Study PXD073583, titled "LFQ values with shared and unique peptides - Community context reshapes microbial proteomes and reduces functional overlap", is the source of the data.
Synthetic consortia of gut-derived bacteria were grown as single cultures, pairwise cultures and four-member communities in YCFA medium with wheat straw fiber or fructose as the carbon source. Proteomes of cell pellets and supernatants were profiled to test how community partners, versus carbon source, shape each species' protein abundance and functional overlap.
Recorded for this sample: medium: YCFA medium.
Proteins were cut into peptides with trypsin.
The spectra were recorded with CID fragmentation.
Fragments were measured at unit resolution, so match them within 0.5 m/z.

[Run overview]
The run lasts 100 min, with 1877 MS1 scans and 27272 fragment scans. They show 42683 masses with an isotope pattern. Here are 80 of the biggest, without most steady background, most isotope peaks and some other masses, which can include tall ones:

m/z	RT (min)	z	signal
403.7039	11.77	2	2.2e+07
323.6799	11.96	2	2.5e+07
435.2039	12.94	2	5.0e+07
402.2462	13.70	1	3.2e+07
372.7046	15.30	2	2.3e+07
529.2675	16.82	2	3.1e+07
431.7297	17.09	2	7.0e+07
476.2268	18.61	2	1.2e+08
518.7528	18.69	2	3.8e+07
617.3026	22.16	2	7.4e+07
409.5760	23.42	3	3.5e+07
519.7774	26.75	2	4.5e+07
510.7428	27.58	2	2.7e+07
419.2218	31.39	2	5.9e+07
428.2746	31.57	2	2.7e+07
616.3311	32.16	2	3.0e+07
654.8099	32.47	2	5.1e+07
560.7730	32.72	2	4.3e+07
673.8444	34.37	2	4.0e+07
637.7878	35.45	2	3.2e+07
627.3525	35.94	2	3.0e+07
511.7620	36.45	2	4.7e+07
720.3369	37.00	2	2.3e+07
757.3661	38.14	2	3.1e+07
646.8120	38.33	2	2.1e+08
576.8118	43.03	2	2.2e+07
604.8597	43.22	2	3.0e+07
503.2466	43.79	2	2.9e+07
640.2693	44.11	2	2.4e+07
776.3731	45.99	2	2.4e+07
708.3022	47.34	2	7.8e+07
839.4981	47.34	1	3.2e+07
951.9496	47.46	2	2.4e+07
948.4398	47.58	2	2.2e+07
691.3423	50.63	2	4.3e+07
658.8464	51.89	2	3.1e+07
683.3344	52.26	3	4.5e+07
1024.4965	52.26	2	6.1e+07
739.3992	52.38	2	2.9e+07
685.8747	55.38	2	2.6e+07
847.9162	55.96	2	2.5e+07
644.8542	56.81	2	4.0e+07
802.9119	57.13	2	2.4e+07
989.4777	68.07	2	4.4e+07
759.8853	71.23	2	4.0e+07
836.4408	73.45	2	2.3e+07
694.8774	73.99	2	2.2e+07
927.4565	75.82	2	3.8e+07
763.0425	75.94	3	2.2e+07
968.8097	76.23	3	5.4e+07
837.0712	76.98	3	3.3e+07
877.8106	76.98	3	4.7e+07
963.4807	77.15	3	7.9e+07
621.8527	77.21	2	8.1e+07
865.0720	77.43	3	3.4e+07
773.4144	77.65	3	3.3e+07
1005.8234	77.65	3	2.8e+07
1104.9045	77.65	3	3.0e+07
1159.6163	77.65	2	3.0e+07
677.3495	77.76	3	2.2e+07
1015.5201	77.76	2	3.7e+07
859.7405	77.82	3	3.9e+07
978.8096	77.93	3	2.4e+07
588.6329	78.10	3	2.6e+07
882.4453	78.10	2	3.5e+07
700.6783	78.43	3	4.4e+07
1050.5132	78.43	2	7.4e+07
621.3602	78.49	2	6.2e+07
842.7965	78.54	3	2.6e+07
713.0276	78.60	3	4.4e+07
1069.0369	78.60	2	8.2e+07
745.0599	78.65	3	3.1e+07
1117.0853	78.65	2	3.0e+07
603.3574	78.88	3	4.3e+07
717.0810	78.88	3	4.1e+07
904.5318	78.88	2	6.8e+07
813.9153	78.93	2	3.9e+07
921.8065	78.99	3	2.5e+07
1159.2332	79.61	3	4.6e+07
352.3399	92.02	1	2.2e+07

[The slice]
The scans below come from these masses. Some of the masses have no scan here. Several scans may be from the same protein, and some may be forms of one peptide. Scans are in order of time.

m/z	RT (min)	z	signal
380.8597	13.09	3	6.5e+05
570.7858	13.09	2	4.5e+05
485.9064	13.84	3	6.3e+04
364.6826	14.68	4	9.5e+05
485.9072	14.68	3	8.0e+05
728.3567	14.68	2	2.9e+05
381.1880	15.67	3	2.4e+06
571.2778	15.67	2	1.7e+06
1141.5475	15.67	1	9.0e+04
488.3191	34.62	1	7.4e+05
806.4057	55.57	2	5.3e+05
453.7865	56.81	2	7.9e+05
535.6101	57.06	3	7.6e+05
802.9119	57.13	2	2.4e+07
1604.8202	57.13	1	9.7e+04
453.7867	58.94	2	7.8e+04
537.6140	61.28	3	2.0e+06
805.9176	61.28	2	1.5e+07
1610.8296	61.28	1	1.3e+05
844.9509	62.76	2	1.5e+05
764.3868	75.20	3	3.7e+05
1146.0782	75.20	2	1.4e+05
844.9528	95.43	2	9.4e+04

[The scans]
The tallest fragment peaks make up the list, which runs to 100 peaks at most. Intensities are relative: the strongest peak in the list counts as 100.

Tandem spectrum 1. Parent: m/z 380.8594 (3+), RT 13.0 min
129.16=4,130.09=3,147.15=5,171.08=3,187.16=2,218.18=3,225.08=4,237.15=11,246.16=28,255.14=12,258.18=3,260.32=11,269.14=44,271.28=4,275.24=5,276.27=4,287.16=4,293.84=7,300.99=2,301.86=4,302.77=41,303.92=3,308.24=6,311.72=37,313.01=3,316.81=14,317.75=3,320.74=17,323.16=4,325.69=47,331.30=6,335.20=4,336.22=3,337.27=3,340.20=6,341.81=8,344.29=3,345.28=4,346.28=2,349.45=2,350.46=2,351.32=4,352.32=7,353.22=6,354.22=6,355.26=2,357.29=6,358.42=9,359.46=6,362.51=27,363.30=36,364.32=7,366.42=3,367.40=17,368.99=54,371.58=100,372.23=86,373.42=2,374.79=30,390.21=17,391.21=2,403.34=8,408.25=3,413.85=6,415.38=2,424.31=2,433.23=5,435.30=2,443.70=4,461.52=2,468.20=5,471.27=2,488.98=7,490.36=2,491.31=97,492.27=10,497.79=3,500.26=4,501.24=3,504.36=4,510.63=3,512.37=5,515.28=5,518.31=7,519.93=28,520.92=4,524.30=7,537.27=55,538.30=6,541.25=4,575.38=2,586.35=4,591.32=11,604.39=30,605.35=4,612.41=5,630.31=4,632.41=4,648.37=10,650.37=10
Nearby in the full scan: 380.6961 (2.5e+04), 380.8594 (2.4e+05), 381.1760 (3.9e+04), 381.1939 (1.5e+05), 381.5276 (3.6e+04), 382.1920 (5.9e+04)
Leading candidate: VHNGEITNEK
Confidence: high, 99%
Source protein: Glucose-6-phosphate isomerase (pgi, A0A1M5WR47, Butyrivibrio fibrisolvens)
Peak annotations: 147.15 [y1] | 237.15 [b2] | 246.16 [y4²⁺] | 260.32 [b5-H2O²⁺] | 269.14 [b5²⁺] | 302.77 [y5²⁺] | 316.81 [b6-H2O²⁺] | 325.69 [b6²⁺] | 358.42 [y6-H2O²⁺] | 367.40 [y6²⁺ or b7-H2O²⁺] | 372.23 [y3-H2O] | 373.42 [y3-H2O isotope] | 374.79 [prec-H2O³⁺] | 390.21 [y3] | 408.25 [b4] | 491.31 [y4] | 492.27 [y4 isotope] | 537.27 [b5] | 538.30 [b5 isotope] | 604.39 [y5] | 605.35 [y5 isotope] | 650.37 [b6]

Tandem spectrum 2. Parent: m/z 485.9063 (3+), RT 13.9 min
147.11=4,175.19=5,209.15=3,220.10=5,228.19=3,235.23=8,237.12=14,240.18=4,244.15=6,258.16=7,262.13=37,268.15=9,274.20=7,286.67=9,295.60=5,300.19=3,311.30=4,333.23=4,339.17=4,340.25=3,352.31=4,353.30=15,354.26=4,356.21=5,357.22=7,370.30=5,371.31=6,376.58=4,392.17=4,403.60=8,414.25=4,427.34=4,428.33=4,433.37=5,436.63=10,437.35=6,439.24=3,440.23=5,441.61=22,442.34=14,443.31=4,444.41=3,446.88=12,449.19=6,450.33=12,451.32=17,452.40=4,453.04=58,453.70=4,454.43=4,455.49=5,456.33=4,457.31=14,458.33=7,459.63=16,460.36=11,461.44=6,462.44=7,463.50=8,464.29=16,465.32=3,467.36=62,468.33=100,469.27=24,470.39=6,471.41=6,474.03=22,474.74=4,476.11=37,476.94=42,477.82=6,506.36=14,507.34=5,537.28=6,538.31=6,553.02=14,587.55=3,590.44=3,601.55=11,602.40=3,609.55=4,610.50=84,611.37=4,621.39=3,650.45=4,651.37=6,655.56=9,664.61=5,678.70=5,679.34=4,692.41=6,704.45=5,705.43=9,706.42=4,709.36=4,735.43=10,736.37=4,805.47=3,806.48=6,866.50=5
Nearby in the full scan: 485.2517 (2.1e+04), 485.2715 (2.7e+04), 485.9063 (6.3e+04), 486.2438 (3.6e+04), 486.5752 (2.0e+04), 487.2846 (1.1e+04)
Compared with scan 1, the neutral mass is about 315.14 Da heavier. The peaks in common include scan 1's b2 and y1. Moved by the same mass, divided by the ion's charge: that scan's y4²⁺ to 403.60 (y7²⁺ here).
Leading candidate: VHN[+0.9840]GEITNEKGEK
Confidence: fairly high, 85%
Competing matches: VHNGEITN[+0.9840]EKGEK (very low, 10%)
The fragments leave the site open.
Source protein: Glucose-6-phosphate isomerase (pgi, A0A1M5WR47, Butyrivibrio fibrisolvens)
Peak annotations for the leading candidate: 147.11 [y1] | 209.15 [a2] | 237.12 [b2] | 333.23 [y3] | 352.31 [b3] | 403.60 [y7²⁺] | 453.04 [y12³⁺] | 459.63 [y8²⁺] | 553.02 [y10²⁺] | 610.50 [y11²⁺] | 651.37 [b6] | 655.56 [b12²⁺] | 704.45 [y6] | 805.47 [y7] | 866.50 [b8]

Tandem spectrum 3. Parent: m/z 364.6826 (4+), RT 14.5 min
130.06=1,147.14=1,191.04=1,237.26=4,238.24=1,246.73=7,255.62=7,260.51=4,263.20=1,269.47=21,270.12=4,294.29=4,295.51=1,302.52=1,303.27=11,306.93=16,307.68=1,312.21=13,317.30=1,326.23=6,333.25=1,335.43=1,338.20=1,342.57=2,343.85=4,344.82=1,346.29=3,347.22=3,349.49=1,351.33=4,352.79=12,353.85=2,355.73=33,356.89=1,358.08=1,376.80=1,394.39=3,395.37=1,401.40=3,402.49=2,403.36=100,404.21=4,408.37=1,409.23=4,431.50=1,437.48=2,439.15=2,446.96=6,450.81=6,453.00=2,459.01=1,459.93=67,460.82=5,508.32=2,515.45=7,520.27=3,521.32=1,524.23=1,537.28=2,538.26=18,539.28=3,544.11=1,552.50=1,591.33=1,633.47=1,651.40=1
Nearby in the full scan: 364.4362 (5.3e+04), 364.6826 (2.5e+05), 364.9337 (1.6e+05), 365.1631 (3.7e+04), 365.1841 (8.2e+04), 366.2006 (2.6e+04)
Same neutral mass as scan 2, at another charge. Recurring here: scan 2's b2, y7²⁺ and y8²⁺.
Leading candidate: VHN[+0.9840]GEITNEKGEK
Confidence: fairly high, 90%
Source protein: Glucose-6-phosphate isomerase (pgi, A0A1M5WR47, Butyrivibrio fibrisolvens)
Peak annotations: 237.26 [b2] | 269.47 [y7³⁺ or b5²⁺] | 306.93 [y8³⁺] | 326.23 [b6²⁺] | 352.79 [y6²⁺] | 403.36 [y7²⁺] | 409.23 [b4] | 459.93 [y8²⁺] | 520.27 [b5-H2O] | 521.32 [b5-H2O isotope] | 538.26 [b5] | 539.28 [b5 isotope]

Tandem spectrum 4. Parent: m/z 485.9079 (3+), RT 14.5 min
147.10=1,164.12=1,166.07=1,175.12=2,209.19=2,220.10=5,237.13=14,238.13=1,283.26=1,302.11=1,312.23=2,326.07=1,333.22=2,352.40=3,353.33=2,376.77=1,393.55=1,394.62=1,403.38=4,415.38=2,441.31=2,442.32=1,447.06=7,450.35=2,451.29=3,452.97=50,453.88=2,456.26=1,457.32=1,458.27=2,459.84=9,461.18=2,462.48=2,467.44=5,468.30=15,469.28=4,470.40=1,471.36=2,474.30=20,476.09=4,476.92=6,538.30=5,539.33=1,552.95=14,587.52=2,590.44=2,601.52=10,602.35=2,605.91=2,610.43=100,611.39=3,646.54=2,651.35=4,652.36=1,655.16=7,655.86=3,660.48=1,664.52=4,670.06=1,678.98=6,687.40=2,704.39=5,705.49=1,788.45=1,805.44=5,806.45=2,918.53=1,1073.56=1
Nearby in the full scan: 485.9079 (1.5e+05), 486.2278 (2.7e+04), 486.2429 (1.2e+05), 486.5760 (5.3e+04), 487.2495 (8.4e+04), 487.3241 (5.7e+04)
The same neutral mass as scan 3, at another charge and at about the same time. Recurring here: scan 3's b2, b5, y7²⁺ and y8²⁺.
Leading candidate: VHN[+0.9840]GEITNEKGEK
Confidence: high, 98%
Source protein: Glucose-6-phosphate isomerase (pgi, A0A1M5WR47, Butyrivibrio fibrisolvens)
Peak annotations: 237.13 [b2] | 333.22 [y3] | 403.38 [y7²⁺] | 452.97 [y12³⁺] | 459.84 [y8²⁺] | 461.18 [y4] | 538.30 [b5] | 539.33 [b5 isotope] | 552.95 [y10²⁺] | 590.44 [y5] | 601.52 [y11-H2O²⁺] | 610.43 [y11²⁺] | 651.35 [b6] | 652.36 [b6 isotope] | 678.98 [y12²⁺] | 704.39 [y6] | 705.49 [y6 isotope] | 805.44 [y7] | 806.45 [y7 isotope]

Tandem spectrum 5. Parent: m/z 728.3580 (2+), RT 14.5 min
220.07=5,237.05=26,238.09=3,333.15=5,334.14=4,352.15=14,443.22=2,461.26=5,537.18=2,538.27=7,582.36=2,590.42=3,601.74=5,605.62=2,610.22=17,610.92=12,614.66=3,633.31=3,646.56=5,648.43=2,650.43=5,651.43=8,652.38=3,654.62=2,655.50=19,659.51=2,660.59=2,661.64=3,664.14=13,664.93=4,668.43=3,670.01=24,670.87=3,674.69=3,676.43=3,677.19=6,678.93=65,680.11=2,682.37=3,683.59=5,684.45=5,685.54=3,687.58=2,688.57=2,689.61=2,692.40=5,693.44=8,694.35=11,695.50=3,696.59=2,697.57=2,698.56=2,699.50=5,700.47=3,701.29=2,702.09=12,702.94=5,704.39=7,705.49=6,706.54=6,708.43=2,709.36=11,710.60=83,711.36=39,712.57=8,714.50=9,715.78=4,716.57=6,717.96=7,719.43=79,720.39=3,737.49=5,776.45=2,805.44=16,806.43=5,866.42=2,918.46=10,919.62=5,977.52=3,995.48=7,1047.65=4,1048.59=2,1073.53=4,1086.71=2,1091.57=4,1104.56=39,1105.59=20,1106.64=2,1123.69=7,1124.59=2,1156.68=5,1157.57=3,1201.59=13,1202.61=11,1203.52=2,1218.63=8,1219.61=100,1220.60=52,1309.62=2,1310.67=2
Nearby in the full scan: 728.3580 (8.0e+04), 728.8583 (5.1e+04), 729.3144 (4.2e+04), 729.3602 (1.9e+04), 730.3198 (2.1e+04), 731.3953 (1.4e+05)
Same neutral mass as scan 4, at another charge and at about the same time. Shared peaks include that scan's b6, y3, y4, y5, y6, y7, y11²⁺ and y12²⁺.
Leading candidate: VHN[+0.9840]GEITNEKGEK
Confidence: high, 99%
Source protein: Glucose-6-phosphate isomerase (pgi, A0A1M5WR47, Butyrivibrio fibrisolvens)
Peak annotations: 237.05 [b2] | 333.15 [y3] | 352.15 [b3] | 461.26 [y4] | 538.27 [b5] | 590.42 [y5] | 610.22 [y11²⁺] | 633.31 [b6-H2O] | 651.43 [b6] | 652.38 [b6 isotope] | 655.50 [b12²⁺] | 670.01 [y12-H2O²⁺] | 678.93 [y12²⁺] | 704.39 [y6] | 719.43 [prec-H2O²⁺] | 805.44 [y7] | 806.43 [y7 isotope] | 866.42 [b8] | 918.46 [y8] | 919.62 [y8 isotope] | 977.52 [b9-H2O] | 995.48 [b9] | 1104.56 [y10] | 1105.59 [y10 isotope] | 1201.59 [y11-H2O] | 1202.61 [y11-H2O isotope] | 1219.61 [y11] | 1220.60 [y11 isotope] | 1309.62 [b12] | 1310.67 [b12 isotope]

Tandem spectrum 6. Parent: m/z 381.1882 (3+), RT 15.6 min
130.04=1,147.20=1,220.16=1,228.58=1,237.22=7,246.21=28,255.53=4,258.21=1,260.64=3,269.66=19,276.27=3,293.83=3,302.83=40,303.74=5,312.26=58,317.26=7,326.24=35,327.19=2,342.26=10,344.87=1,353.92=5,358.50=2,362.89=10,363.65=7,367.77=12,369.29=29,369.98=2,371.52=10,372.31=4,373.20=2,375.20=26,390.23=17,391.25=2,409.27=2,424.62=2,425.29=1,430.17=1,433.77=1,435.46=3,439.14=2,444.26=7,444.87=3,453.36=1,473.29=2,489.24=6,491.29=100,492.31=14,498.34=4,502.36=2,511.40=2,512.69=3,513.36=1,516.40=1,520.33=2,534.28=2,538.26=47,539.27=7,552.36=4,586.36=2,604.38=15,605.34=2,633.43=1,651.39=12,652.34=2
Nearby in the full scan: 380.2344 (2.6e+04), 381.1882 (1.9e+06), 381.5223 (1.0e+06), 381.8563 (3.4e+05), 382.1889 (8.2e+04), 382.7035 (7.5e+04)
Relative to scan 1, the neutral mass is about 0.99 Da heavier. The peaks in common include scan 1's b2, y3, y4, y4²⁺, y5 and y5²⁺.
Leading candidate: VHN[+0.9840]GEITNEK
Confidence: fairly high, 95%
Source protein: Glucose-6-phosphate isomerase (pgi, A0A1M5WR47, Butyrivibrio fibrisolvens)
Peak annotations: 237.22 [b2] | 246.21 [y4²⁺] | 269.66 [b5²⁺] | 276.27 [y2] | 302.83 [y5²⁺] | 326.24 [b6²⁺] | 375.20 [prec-H2O³⁺] | 390.23 [y3] | 409.27 [b4] | 491.29 [y4] | 492.31 [y4 isotope] | 498.34 [b9²⁺] | 538.26 [b5] | 539.27 [b5 isotope] | 586.36 [y5-H2O] | 604.38 [y5] | 605.34 [y5 isotope] | 651.39 [b6] | 652.34 [b6 isotope]

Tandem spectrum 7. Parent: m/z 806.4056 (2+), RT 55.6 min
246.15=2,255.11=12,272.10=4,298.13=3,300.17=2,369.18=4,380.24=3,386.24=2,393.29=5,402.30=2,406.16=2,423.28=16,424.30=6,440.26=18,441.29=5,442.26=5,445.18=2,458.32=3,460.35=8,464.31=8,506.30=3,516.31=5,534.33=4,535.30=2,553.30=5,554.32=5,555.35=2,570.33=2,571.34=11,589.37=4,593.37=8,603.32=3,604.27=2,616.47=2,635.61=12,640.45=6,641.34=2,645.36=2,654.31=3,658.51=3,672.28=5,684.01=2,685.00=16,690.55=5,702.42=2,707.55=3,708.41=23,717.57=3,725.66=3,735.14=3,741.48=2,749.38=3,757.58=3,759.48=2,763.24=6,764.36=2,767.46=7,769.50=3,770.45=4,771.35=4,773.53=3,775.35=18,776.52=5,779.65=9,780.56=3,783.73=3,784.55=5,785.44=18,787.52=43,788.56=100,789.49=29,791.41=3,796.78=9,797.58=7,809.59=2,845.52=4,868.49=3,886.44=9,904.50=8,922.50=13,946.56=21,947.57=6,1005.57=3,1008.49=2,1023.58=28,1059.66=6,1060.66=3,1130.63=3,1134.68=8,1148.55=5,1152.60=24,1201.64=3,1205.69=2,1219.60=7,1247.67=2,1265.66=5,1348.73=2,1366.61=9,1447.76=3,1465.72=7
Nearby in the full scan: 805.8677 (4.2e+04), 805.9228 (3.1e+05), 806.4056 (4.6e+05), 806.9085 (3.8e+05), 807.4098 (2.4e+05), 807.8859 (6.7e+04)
Leading candidate: SGTTLETLTN[+0.9840]EAFVK
Confidence: high, 99%
Source protein: Glucose-6-phosphate isomerase (pgi, A0A1M5WR47, Butyrivibrio fibrisolvens)
Peak annotations: 393.29 [y3] | 460.35 [b5] | 464.31 [y4] | 571.34 [b6-H2O] | 589.37 [b6] | 593.37 [y5] | 672.28 [b7-H2O] | 708.41 [y6] | 785.44 [b8-H2O] | 791.41 [y7-H2O] | 886.44 [b9-H2O] | 922.50 [y8] | 1005.57 [y9-H2O] | 1023.58 [y9] | 1130.63 [b11-H2O] | 1134.68 [y10-H2O] | 1148.55 [b11] | 1152.60 [y10] | 1201.64 [b12-H2O] | 1219.60 [b12] | 1247.67 [y11-H2O] | 1265.66 [y11] | 1366.61 [b13 or y12] | 1447.76 [b14-H2O] | 1465.72 [b14]

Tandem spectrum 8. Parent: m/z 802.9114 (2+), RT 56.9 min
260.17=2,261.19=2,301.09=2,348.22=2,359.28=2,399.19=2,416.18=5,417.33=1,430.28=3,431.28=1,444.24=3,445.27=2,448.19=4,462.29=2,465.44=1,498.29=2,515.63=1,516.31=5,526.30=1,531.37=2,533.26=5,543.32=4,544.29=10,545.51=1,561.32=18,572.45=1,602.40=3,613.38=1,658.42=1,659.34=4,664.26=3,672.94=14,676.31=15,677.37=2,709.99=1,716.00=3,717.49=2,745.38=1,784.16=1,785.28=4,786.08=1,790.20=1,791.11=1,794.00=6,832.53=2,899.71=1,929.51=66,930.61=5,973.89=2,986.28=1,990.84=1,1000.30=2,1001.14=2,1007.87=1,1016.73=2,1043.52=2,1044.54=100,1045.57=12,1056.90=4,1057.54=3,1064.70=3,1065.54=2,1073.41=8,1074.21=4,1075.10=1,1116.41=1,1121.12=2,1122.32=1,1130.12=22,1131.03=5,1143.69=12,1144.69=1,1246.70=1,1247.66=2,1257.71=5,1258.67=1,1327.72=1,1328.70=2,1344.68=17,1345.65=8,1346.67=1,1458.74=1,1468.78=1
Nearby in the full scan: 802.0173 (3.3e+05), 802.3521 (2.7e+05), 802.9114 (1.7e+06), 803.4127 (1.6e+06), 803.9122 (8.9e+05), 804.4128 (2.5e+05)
Leading candidate: FISNVDPDDATAVLK
Confidence: high, 99%
Source protein: Glucose-6-phosphate isomerase (pgi, A0A1M5WR47, Butyrivibrio fibrisolvens)
Peak annotations: 430.28 [y4] | 444.24 [b4-H2O] | 533.26 [a5] | 543.32 [b5-H2O] | 544.29 [b5-NH3] | 561.32 [b5] | 602.40 [y6] | 659.34 [b6-NH3] | 672.94 [y13²⁺] | 676.31 [b6] | 677.37 [b6 isotope] | 794.00 [prec-H2O²⁺] | 929.51 [y9] | 930.61 [y9 isotope] | 1044.54 [y10] | 1045.57 [y10 isotope] | 1057.54 [b10-NH3] | 1143.69 [y11] | 1144.69 [y11 isotope] | 1257.71 [y12] | 1258.67 [y12 isotope] | 1328.70 [b13-NH3] | 1344.68 [y13] | 1345.65 [b13] | 1346.67 [b13 isotope]

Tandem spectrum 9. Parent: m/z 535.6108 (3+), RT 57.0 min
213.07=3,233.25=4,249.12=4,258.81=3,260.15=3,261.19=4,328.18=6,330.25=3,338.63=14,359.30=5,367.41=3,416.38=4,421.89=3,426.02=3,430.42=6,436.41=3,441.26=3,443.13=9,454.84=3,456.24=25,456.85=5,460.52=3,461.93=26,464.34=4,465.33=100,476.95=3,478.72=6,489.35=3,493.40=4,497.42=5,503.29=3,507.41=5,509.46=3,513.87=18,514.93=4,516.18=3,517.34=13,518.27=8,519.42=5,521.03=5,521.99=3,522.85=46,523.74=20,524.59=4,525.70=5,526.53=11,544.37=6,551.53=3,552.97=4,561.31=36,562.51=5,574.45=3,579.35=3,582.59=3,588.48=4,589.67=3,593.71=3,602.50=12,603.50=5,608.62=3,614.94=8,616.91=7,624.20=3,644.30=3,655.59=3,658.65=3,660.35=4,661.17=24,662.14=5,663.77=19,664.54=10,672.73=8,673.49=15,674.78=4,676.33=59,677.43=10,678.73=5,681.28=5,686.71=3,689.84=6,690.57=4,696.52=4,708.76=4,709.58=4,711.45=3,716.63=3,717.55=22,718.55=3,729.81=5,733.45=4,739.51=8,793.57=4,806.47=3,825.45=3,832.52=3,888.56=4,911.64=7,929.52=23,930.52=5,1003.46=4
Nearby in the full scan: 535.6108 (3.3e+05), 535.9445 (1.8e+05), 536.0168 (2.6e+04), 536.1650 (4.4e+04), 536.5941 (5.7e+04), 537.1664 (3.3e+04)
Same neutral mass as scan 8, in a different charge state and at about the same time. Recurring here: that scan's b5, b6, y4, y6, y9 and y13²⁺.
Leading candidate: FISNVDPDDATAVLK
Confidence: high, 99%
Source protein: Glucose-6-phosphate isomerase (pgi, A0A1M5WR47, Butyrivibrio fibrisolvens)
Peak annotations: 260.15 [y2] | 261.19 [b2] | 430.42 [y4] | 456.24 [y9-H2O²⁺] | 465.33 [y9²⁺] | 513.87 [y10-H2O²⁺] | 522.85 [y10²⁺] | 561.31 [b5] | 602.50 [y6] | 603.50 [y6 isotope] | 614.94 [b12-H2O²⁺] | 672.73 [y13²⁺] | 676.33 [b6] | 677.43 [b6 isotope] | 717.55 [y7] | 718.55 [y7 isotope] | 832.52 [y8] | 888.56 [b8] | 929.52 [y9] | 930.52 [y9 isotope] | 1003.46 [b9]

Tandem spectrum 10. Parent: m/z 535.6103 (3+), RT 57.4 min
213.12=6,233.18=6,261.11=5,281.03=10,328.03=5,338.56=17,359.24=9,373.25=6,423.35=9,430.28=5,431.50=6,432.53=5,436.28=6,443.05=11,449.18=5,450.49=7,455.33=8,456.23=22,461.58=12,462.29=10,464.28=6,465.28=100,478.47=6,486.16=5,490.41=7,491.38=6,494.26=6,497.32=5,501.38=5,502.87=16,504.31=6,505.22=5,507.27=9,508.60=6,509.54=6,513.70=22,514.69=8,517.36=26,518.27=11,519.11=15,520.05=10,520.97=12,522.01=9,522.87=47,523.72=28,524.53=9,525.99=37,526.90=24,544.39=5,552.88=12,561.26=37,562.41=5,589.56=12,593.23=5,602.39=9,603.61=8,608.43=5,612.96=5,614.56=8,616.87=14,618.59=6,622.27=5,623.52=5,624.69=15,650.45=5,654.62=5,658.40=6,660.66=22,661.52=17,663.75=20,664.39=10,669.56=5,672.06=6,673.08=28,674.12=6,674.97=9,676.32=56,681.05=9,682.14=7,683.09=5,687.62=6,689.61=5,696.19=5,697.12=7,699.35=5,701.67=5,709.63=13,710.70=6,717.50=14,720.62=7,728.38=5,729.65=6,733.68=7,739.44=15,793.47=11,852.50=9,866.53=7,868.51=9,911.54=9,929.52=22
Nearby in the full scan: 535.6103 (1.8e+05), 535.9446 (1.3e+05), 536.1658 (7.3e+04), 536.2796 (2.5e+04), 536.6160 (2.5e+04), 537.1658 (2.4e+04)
Same neutral mass as scan 8, in a different charge state and at about the same time. Recurring here: that scan's b5, b6, y4, y6, y9 and y13²⁺.
Leading candidate: FISNVDPDDATAVLK
Confidence: high, 99%
Source protein: Glucose-6-phosphate isomerase (pgi, A0A1M5WR47, Butyrivibrio fibrisolvens)
Peak annotations: 233.18 [a2] | 261.11 [b2] | 359.24 [y3 or y7²⁺] | 430.28 [y4] | 462.29 [b4] | 465.28 [y9²⁺] | 522.87 [y10²⁺] | 561.26 [b5] | 562.41 [b5 isotope] | 602.39 [y6] | 673.08 [y13²⁺] | 676.32 [b6] | 717.50 [y7] | 929.52 [y9]

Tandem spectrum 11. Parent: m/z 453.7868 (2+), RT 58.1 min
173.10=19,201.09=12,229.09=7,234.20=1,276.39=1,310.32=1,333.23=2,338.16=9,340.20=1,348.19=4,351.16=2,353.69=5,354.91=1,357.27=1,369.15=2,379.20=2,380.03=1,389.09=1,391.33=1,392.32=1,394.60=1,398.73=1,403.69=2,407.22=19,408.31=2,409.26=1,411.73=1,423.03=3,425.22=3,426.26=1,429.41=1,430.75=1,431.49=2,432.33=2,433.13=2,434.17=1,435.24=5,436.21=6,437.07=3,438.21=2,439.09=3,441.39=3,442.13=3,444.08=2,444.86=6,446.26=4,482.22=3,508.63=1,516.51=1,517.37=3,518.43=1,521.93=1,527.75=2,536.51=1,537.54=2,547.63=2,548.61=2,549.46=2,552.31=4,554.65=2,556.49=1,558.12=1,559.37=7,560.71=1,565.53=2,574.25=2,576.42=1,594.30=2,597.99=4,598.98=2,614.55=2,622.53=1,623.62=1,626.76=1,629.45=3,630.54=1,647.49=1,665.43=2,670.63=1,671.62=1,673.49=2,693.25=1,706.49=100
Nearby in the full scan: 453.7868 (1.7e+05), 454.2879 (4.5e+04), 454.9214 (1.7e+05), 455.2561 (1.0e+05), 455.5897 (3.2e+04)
Leading candidate: SIFILVSK
Confidence: high, 98%
Source protein: Glucose-6-phosphate isomerase (pgi, A0A1M5WR47, Butyrivibrio fibrisolvens)
Peak annotations: 173.10 [a2] | 201.09 [b2] | 348.19 [b3] | 353.69 [y6²⁺] | 444.86 [prec-H2O²⁺] | 446.26 [y4] | 559.37 [y5] | 574.25 [b5] | 706.49 [y6]

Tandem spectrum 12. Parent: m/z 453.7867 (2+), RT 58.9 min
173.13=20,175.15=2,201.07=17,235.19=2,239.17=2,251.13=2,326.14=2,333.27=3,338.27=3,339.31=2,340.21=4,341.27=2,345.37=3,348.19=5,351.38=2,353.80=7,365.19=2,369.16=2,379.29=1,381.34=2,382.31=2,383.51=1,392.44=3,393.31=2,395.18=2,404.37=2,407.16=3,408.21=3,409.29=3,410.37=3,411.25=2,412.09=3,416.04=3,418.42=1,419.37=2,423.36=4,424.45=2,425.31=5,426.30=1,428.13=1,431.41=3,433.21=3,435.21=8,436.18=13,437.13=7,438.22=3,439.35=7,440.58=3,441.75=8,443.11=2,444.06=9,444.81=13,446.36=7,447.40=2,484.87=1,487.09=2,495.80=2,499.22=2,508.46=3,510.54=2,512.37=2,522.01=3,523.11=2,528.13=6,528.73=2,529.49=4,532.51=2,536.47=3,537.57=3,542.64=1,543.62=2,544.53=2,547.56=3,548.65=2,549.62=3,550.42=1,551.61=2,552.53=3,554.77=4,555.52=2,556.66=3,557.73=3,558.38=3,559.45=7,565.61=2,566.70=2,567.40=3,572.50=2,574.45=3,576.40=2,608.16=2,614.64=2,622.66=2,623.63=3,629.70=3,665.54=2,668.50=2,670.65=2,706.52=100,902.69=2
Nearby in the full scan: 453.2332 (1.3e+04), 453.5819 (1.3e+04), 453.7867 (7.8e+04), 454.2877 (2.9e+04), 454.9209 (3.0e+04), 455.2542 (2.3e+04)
The same precursor as scan 11. Recurring here: that scan's b2, b3, b5, y4, y5 and y6.
Leading candidate: SIFILVSK
Confidence: fairly high, 95%
Source protein: Glucose-6-phosphate isomerase (pgi, A0A1M5WR47, Butyrivibrio fibrisolvens)
Peak annotations: 173.13 [a2] | 201.07 [b2] | 333.27 [y3] | 348.19 [b3] | 444.81 [prec-H2O²⁺] | 446.36 [y4] | 447.40 [y4 isotope] | 559.45 [y5] | 574.45 [b5] | 706.52 [y6]

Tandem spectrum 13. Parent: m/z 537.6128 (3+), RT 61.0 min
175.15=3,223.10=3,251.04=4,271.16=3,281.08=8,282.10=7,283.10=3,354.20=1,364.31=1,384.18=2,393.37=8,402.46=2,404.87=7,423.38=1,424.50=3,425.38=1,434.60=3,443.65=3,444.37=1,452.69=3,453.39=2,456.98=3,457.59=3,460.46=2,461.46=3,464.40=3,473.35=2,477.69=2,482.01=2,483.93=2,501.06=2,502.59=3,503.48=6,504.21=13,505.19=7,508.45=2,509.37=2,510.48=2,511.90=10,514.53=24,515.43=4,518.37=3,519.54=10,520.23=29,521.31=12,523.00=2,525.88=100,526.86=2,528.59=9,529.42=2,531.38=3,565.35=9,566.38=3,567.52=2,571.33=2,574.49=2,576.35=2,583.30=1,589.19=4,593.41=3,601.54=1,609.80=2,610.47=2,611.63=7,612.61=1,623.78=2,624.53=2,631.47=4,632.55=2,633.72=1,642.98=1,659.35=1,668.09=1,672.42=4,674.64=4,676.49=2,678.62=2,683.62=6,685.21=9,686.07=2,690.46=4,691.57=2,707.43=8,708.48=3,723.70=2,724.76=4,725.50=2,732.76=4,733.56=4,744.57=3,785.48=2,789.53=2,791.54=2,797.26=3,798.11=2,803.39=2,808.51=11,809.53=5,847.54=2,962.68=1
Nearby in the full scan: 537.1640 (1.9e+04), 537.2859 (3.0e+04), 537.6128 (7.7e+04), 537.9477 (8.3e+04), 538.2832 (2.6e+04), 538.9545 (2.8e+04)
Against scan 7, the neutral mass is about 0.98 Da lighter. Recurring here: scan 7's y3, y4 and y5.
Leading candidate: SGTTLETLTNEAFVK
Confidence: high, 99%
Source protein: Glucose-6-phosphate isomerase (pgi, A0A1M5WR47, Butyrivibrio fibrisolvens)
Peak annotations: 393.37 [y3] | 404.87 [y7²⁺] | 461.46 [y8²⁺] | 464.40 [y4] | 511.90 [y9²⁺] | 565.35 [b11-H2O²⁺] | 571.33 [b6-H2O] | 593.41 [y5] | 672.42 [b7-H2O] | 707.43 [y6] | 708.48 [y6 isotope] | 785.48 [b8-H2O] | 803.39 [b8] | 808.51 [y7] | 809.53 [y7 isotope]

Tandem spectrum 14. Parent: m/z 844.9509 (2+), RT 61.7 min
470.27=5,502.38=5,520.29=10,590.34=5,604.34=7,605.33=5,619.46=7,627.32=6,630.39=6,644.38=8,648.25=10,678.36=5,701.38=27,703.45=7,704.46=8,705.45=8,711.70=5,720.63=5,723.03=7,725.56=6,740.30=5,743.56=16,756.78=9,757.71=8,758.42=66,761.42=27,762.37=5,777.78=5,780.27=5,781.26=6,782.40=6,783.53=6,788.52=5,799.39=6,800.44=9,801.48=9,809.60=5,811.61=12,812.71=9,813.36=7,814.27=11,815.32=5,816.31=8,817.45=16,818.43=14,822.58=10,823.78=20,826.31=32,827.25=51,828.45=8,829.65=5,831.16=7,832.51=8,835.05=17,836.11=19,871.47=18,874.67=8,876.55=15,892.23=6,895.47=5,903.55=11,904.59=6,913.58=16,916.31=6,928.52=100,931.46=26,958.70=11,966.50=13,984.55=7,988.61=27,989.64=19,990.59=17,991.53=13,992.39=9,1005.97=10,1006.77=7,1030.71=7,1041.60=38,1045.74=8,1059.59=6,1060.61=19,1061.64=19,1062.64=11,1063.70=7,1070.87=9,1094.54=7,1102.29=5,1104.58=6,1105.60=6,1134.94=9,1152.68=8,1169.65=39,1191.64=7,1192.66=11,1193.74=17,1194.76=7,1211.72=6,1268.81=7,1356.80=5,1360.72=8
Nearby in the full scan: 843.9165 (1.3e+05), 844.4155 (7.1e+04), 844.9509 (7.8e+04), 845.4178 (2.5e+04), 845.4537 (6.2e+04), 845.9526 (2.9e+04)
Leading candidate: FTTAVQIGIGGSDLGPR
Confidence: high, 99%
Source protein: Glucose-6-phosphate isomerase (pgi, A0A1M5WR47, Butyrivibrio fibrisolvens)
Peak annotations: 502.38 [b5-H2O] | 520.29 [b5] | 627.32 [y6-NH3] | 630.39 [b6-H2O] | 644.38 [y6] | 648.25 [b6] | 701.38 [y7] | 740.30 [y8-H2O] | 758.42 [y8] | 761.42 [b7] | 762.37 [b7 isotope] | 800.44 [b8-H2O] | 801.48 [b8-NH3] | 836.11 [prec-H2O²⁺] | 871.47 [y9] | 903.55 [a9] | 913.58 [b9-H2O] | 928.52 [y10] | 931.46 [b9] | 988.61 [b10] | 989.64 [b10 isotope] | 1041.60 [y11] | 1104.58 [a12] | 1152.68 [y12-NH3] | 1169.65 [y12] | 1268.81 [y13] | 1360.72 [b14]

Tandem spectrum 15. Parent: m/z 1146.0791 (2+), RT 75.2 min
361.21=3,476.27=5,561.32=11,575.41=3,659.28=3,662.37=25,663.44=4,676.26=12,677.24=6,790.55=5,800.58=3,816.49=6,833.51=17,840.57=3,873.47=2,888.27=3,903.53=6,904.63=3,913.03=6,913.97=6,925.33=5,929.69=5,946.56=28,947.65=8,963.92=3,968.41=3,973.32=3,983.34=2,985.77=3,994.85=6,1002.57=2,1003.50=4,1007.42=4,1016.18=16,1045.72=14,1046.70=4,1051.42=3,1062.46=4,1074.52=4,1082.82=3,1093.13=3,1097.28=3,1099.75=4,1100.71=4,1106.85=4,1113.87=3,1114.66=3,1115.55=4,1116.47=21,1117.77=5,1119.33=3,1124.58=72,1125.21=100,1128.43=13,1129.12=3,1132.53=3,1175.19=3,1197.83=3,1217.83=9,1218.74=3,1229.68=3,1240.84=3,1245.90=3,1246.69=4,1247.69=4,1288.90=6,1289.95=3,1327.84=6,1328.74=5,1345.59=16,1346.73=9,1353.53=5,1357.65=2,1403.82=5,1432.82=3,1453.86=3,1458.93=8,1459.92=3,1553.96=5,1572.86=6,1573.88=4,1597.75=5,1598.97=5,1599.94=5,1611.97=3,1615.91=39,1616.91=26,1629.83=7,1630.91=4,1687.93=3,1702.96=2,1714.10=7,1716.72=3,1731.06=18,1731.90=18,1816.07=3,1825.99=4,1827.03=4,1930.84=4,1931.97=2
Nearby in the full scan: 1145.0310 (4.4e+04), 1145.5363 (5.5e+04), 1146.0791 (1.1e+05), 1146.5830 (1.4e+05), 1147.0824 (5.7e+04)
Compared with scan 9, the neutral mass is about 686.33 Da heavier. The peaks in common include that scan's b5, b6 and b9. Shifted by that mass: that scan's y2 to 946.56 (y8 here), y4 to 1116.47 (y10 here), y6 to 1288.90 (y12 here), y7 to 1403.82 (y13 here), y9 to 1615.91 (y15 here).
Leading candidate: FISNVDPDDATAVLK[+43.0058]SVDVSR
Confidence: fairly high, 90%
Source protein: Glucose-6-phosphate isomerase (pgi, A0A1M5WR47, Butyrivibrio fibrisolvens)
Peak annotations: 361.21 [y3] | 476.27 [y4] | 561.32 [b5] | 575.41 [y5] | 659.28 [b6-NH3] | 662.37 [y6] | 663.44 [y6 isotope] | 676.26 [b6] | 677.24 [b6 isotope] | 816.49 [y7-NH3] | 833.51 [y7] | 946.56 [y8] | 947.65 [y8 isotope] | 1003.50 [b9] | 1016.18 [y19²⁺] | 1045.72 [y9] | 1046.70 [y9 isotope] | 1074.52 [b10] | 1099.75 [y10-NH3] | 1116.47 [y10] | 1217.83 [y11] | 1218.74 [y11 isotope] | 1229.68 [b12-NH3] | 1246.69 [b12] | 1288.90 [y12] | 1289.95 [y12 isotope] | 1345.59 [b13] | 1346.73 [b13 isotope] | 1403.82 [y13] | 1458.93 [b14] | 1459.92 [b14 isotope] | 1611.97 [b15-H2O] | 1615.91 [y15] | 1616.91 [y15 isotope] | 1629.83 [b15] | 1630.91 [b15 isotope] | 1731.06 [y16] | 1731.90 [y16 isotope] | 1816.07 [b17] | 1930.84 [b18] | 1931.97 [b18 isotope]

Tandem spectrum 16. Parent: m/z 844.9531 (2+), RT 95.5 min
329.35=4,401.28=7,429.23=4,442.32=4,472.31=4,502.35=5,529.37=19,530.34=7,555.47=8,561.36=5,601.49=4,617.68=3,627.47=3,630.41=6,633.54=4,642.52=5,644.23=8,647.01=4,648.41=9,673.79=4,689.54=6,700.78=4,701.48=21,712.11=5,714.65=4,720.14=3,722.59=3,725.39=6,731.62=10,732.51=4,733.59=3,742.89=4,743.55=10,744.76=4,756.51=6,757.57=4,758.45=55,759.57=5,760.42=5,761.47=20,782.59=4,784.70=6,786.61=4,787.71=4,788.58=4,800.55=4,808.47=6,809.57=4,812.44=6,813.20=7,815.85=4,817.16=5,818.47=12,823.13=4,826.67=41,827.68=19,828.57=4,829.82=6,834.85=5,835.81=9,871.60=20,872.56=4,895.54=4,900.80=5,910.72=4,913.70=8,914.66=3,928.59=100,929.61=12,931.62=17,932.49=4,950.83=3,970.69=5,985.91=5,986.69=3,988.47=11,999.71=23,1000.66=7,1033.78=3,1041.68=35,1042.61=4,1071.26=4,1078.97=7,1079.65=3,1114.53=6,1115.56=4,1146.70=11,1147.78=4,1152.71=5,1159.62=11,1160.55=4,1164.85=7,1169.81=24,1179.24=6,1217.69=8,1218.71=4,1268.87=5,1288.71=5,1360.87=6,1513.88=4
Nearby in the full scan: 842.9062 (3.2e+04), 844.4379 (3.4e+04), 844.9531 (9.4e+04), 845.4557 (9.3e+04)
The same precursor as scan 14, but 34 min later. Shared peaks include scan 14's y6, y7, y8, y9, y10, y11, y12 and y13.
Leading candidate: FTTAVQIGIGGSDLGPR
Confidence: high, 99%
Source protein: Glucose-6-phosphate isomerase (pgi, A0A1M5WR47, Butyrivibrio fibrisolvens)
Peak annotations: 329.35 [y3] | 442.32 [y4] | 502.35 [b5-H2O] | 627.47 [y6-NH3] | 630.41 [b6-H2O] | 644.23 [y6] | 648.41 [b6] | 701.48 [y7] | 743.55 [b7-H2O] | 758.45 [y8] | 759.57 [y8 isotope] | 761.47 [b7] | 800.55 [b8-H2O] | 818.47 [b8] | 835.81 [prec-H2O²⁺] | 871.60 [y9] | 872.56 [y9 isotope] | 913.70 [b9-H2O] | 928.59 [y10] | 929.61 [y10 isotope] | 931.62 [b9] | 932.49 [b9 isotope] | 970.69 [b10-H2O] | 1041.68 [y11] | 1042.61 [y11 isotope] | 1152.71 [y12-NH3] | 1169.81 [y12] | 1268.87 [y13] | 1360.87 [b14]

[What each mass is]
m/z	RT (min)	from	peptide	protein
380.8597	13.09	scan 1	VHNGEITNEK	pgi
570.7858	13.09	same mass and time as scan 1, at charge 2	VHNGEITNEK	pgi
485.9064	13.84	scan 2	VHN[+0.9840]GEITNEKGEK (site uncertain)	pgi
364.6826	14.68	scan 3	VHN[+0.9840]GEITNEKGEK	pgi
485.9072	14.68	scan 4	VHN[+0.9840]GEITNEKGEK	pgi
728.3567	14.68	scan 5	VHN[+0.9840]GEITNEKGEK	pgi
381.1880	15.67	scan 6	VHN[+0.9840]GEITNEK	pgi
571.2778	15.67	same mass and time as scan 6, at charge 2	VHN[+0.9840]GEITNEK	pgi
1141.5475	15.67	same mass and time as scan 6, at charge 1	VHN[+0.9840]GEITNEK	pgi
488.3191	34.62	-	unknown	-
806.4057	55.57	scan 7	SGTTLETLTN[+0.9840]EAFVK	pgi
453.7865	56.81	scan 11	SIFILVSK	pgi
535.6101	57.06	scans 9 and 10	FISNVDPDDATAVLK	pgi
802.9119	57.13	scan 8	FISNVDPDDATAVLK	pgi
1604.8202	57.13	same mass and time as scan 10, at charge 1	FISNVDPDDATAVLK	pgi
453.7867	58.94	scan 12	SIFILVSK	pgi
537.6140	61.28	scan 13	SGTTLETLTNEAFVK	pgi
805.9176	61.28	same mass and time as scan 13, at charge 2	SGTTLETLTNEAFVK	pgi
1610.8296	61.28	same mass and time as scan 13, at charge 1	SGTTLETLTNEAFVK	pgi
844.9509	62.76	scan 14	FTTAVQIGIGGSDLGPR	pgi
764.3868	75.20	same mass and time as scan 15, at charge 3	FISNVDPDDATAVLK[+43.0058]SVDVSR	pgi
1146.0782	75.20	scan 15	FISNVDPDDATAVLK[+43.0058]SVDVSR	pgi
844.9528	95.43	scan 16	FTTAVQIGIGGSDLGPR	pgi

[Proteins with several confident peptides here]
- Scans 1, 2, 3, 4, 5, 6, 7, 8, 9, 10, 11, 12, 13, 14, 15 and 16: 7 peptides of Glucose-6-phosphate isomerase (pgi, A0A1M5WR47, Butyrivibrio fibrisolvens). These scans cover residues 134-163 and 185-228 of its 527 residues.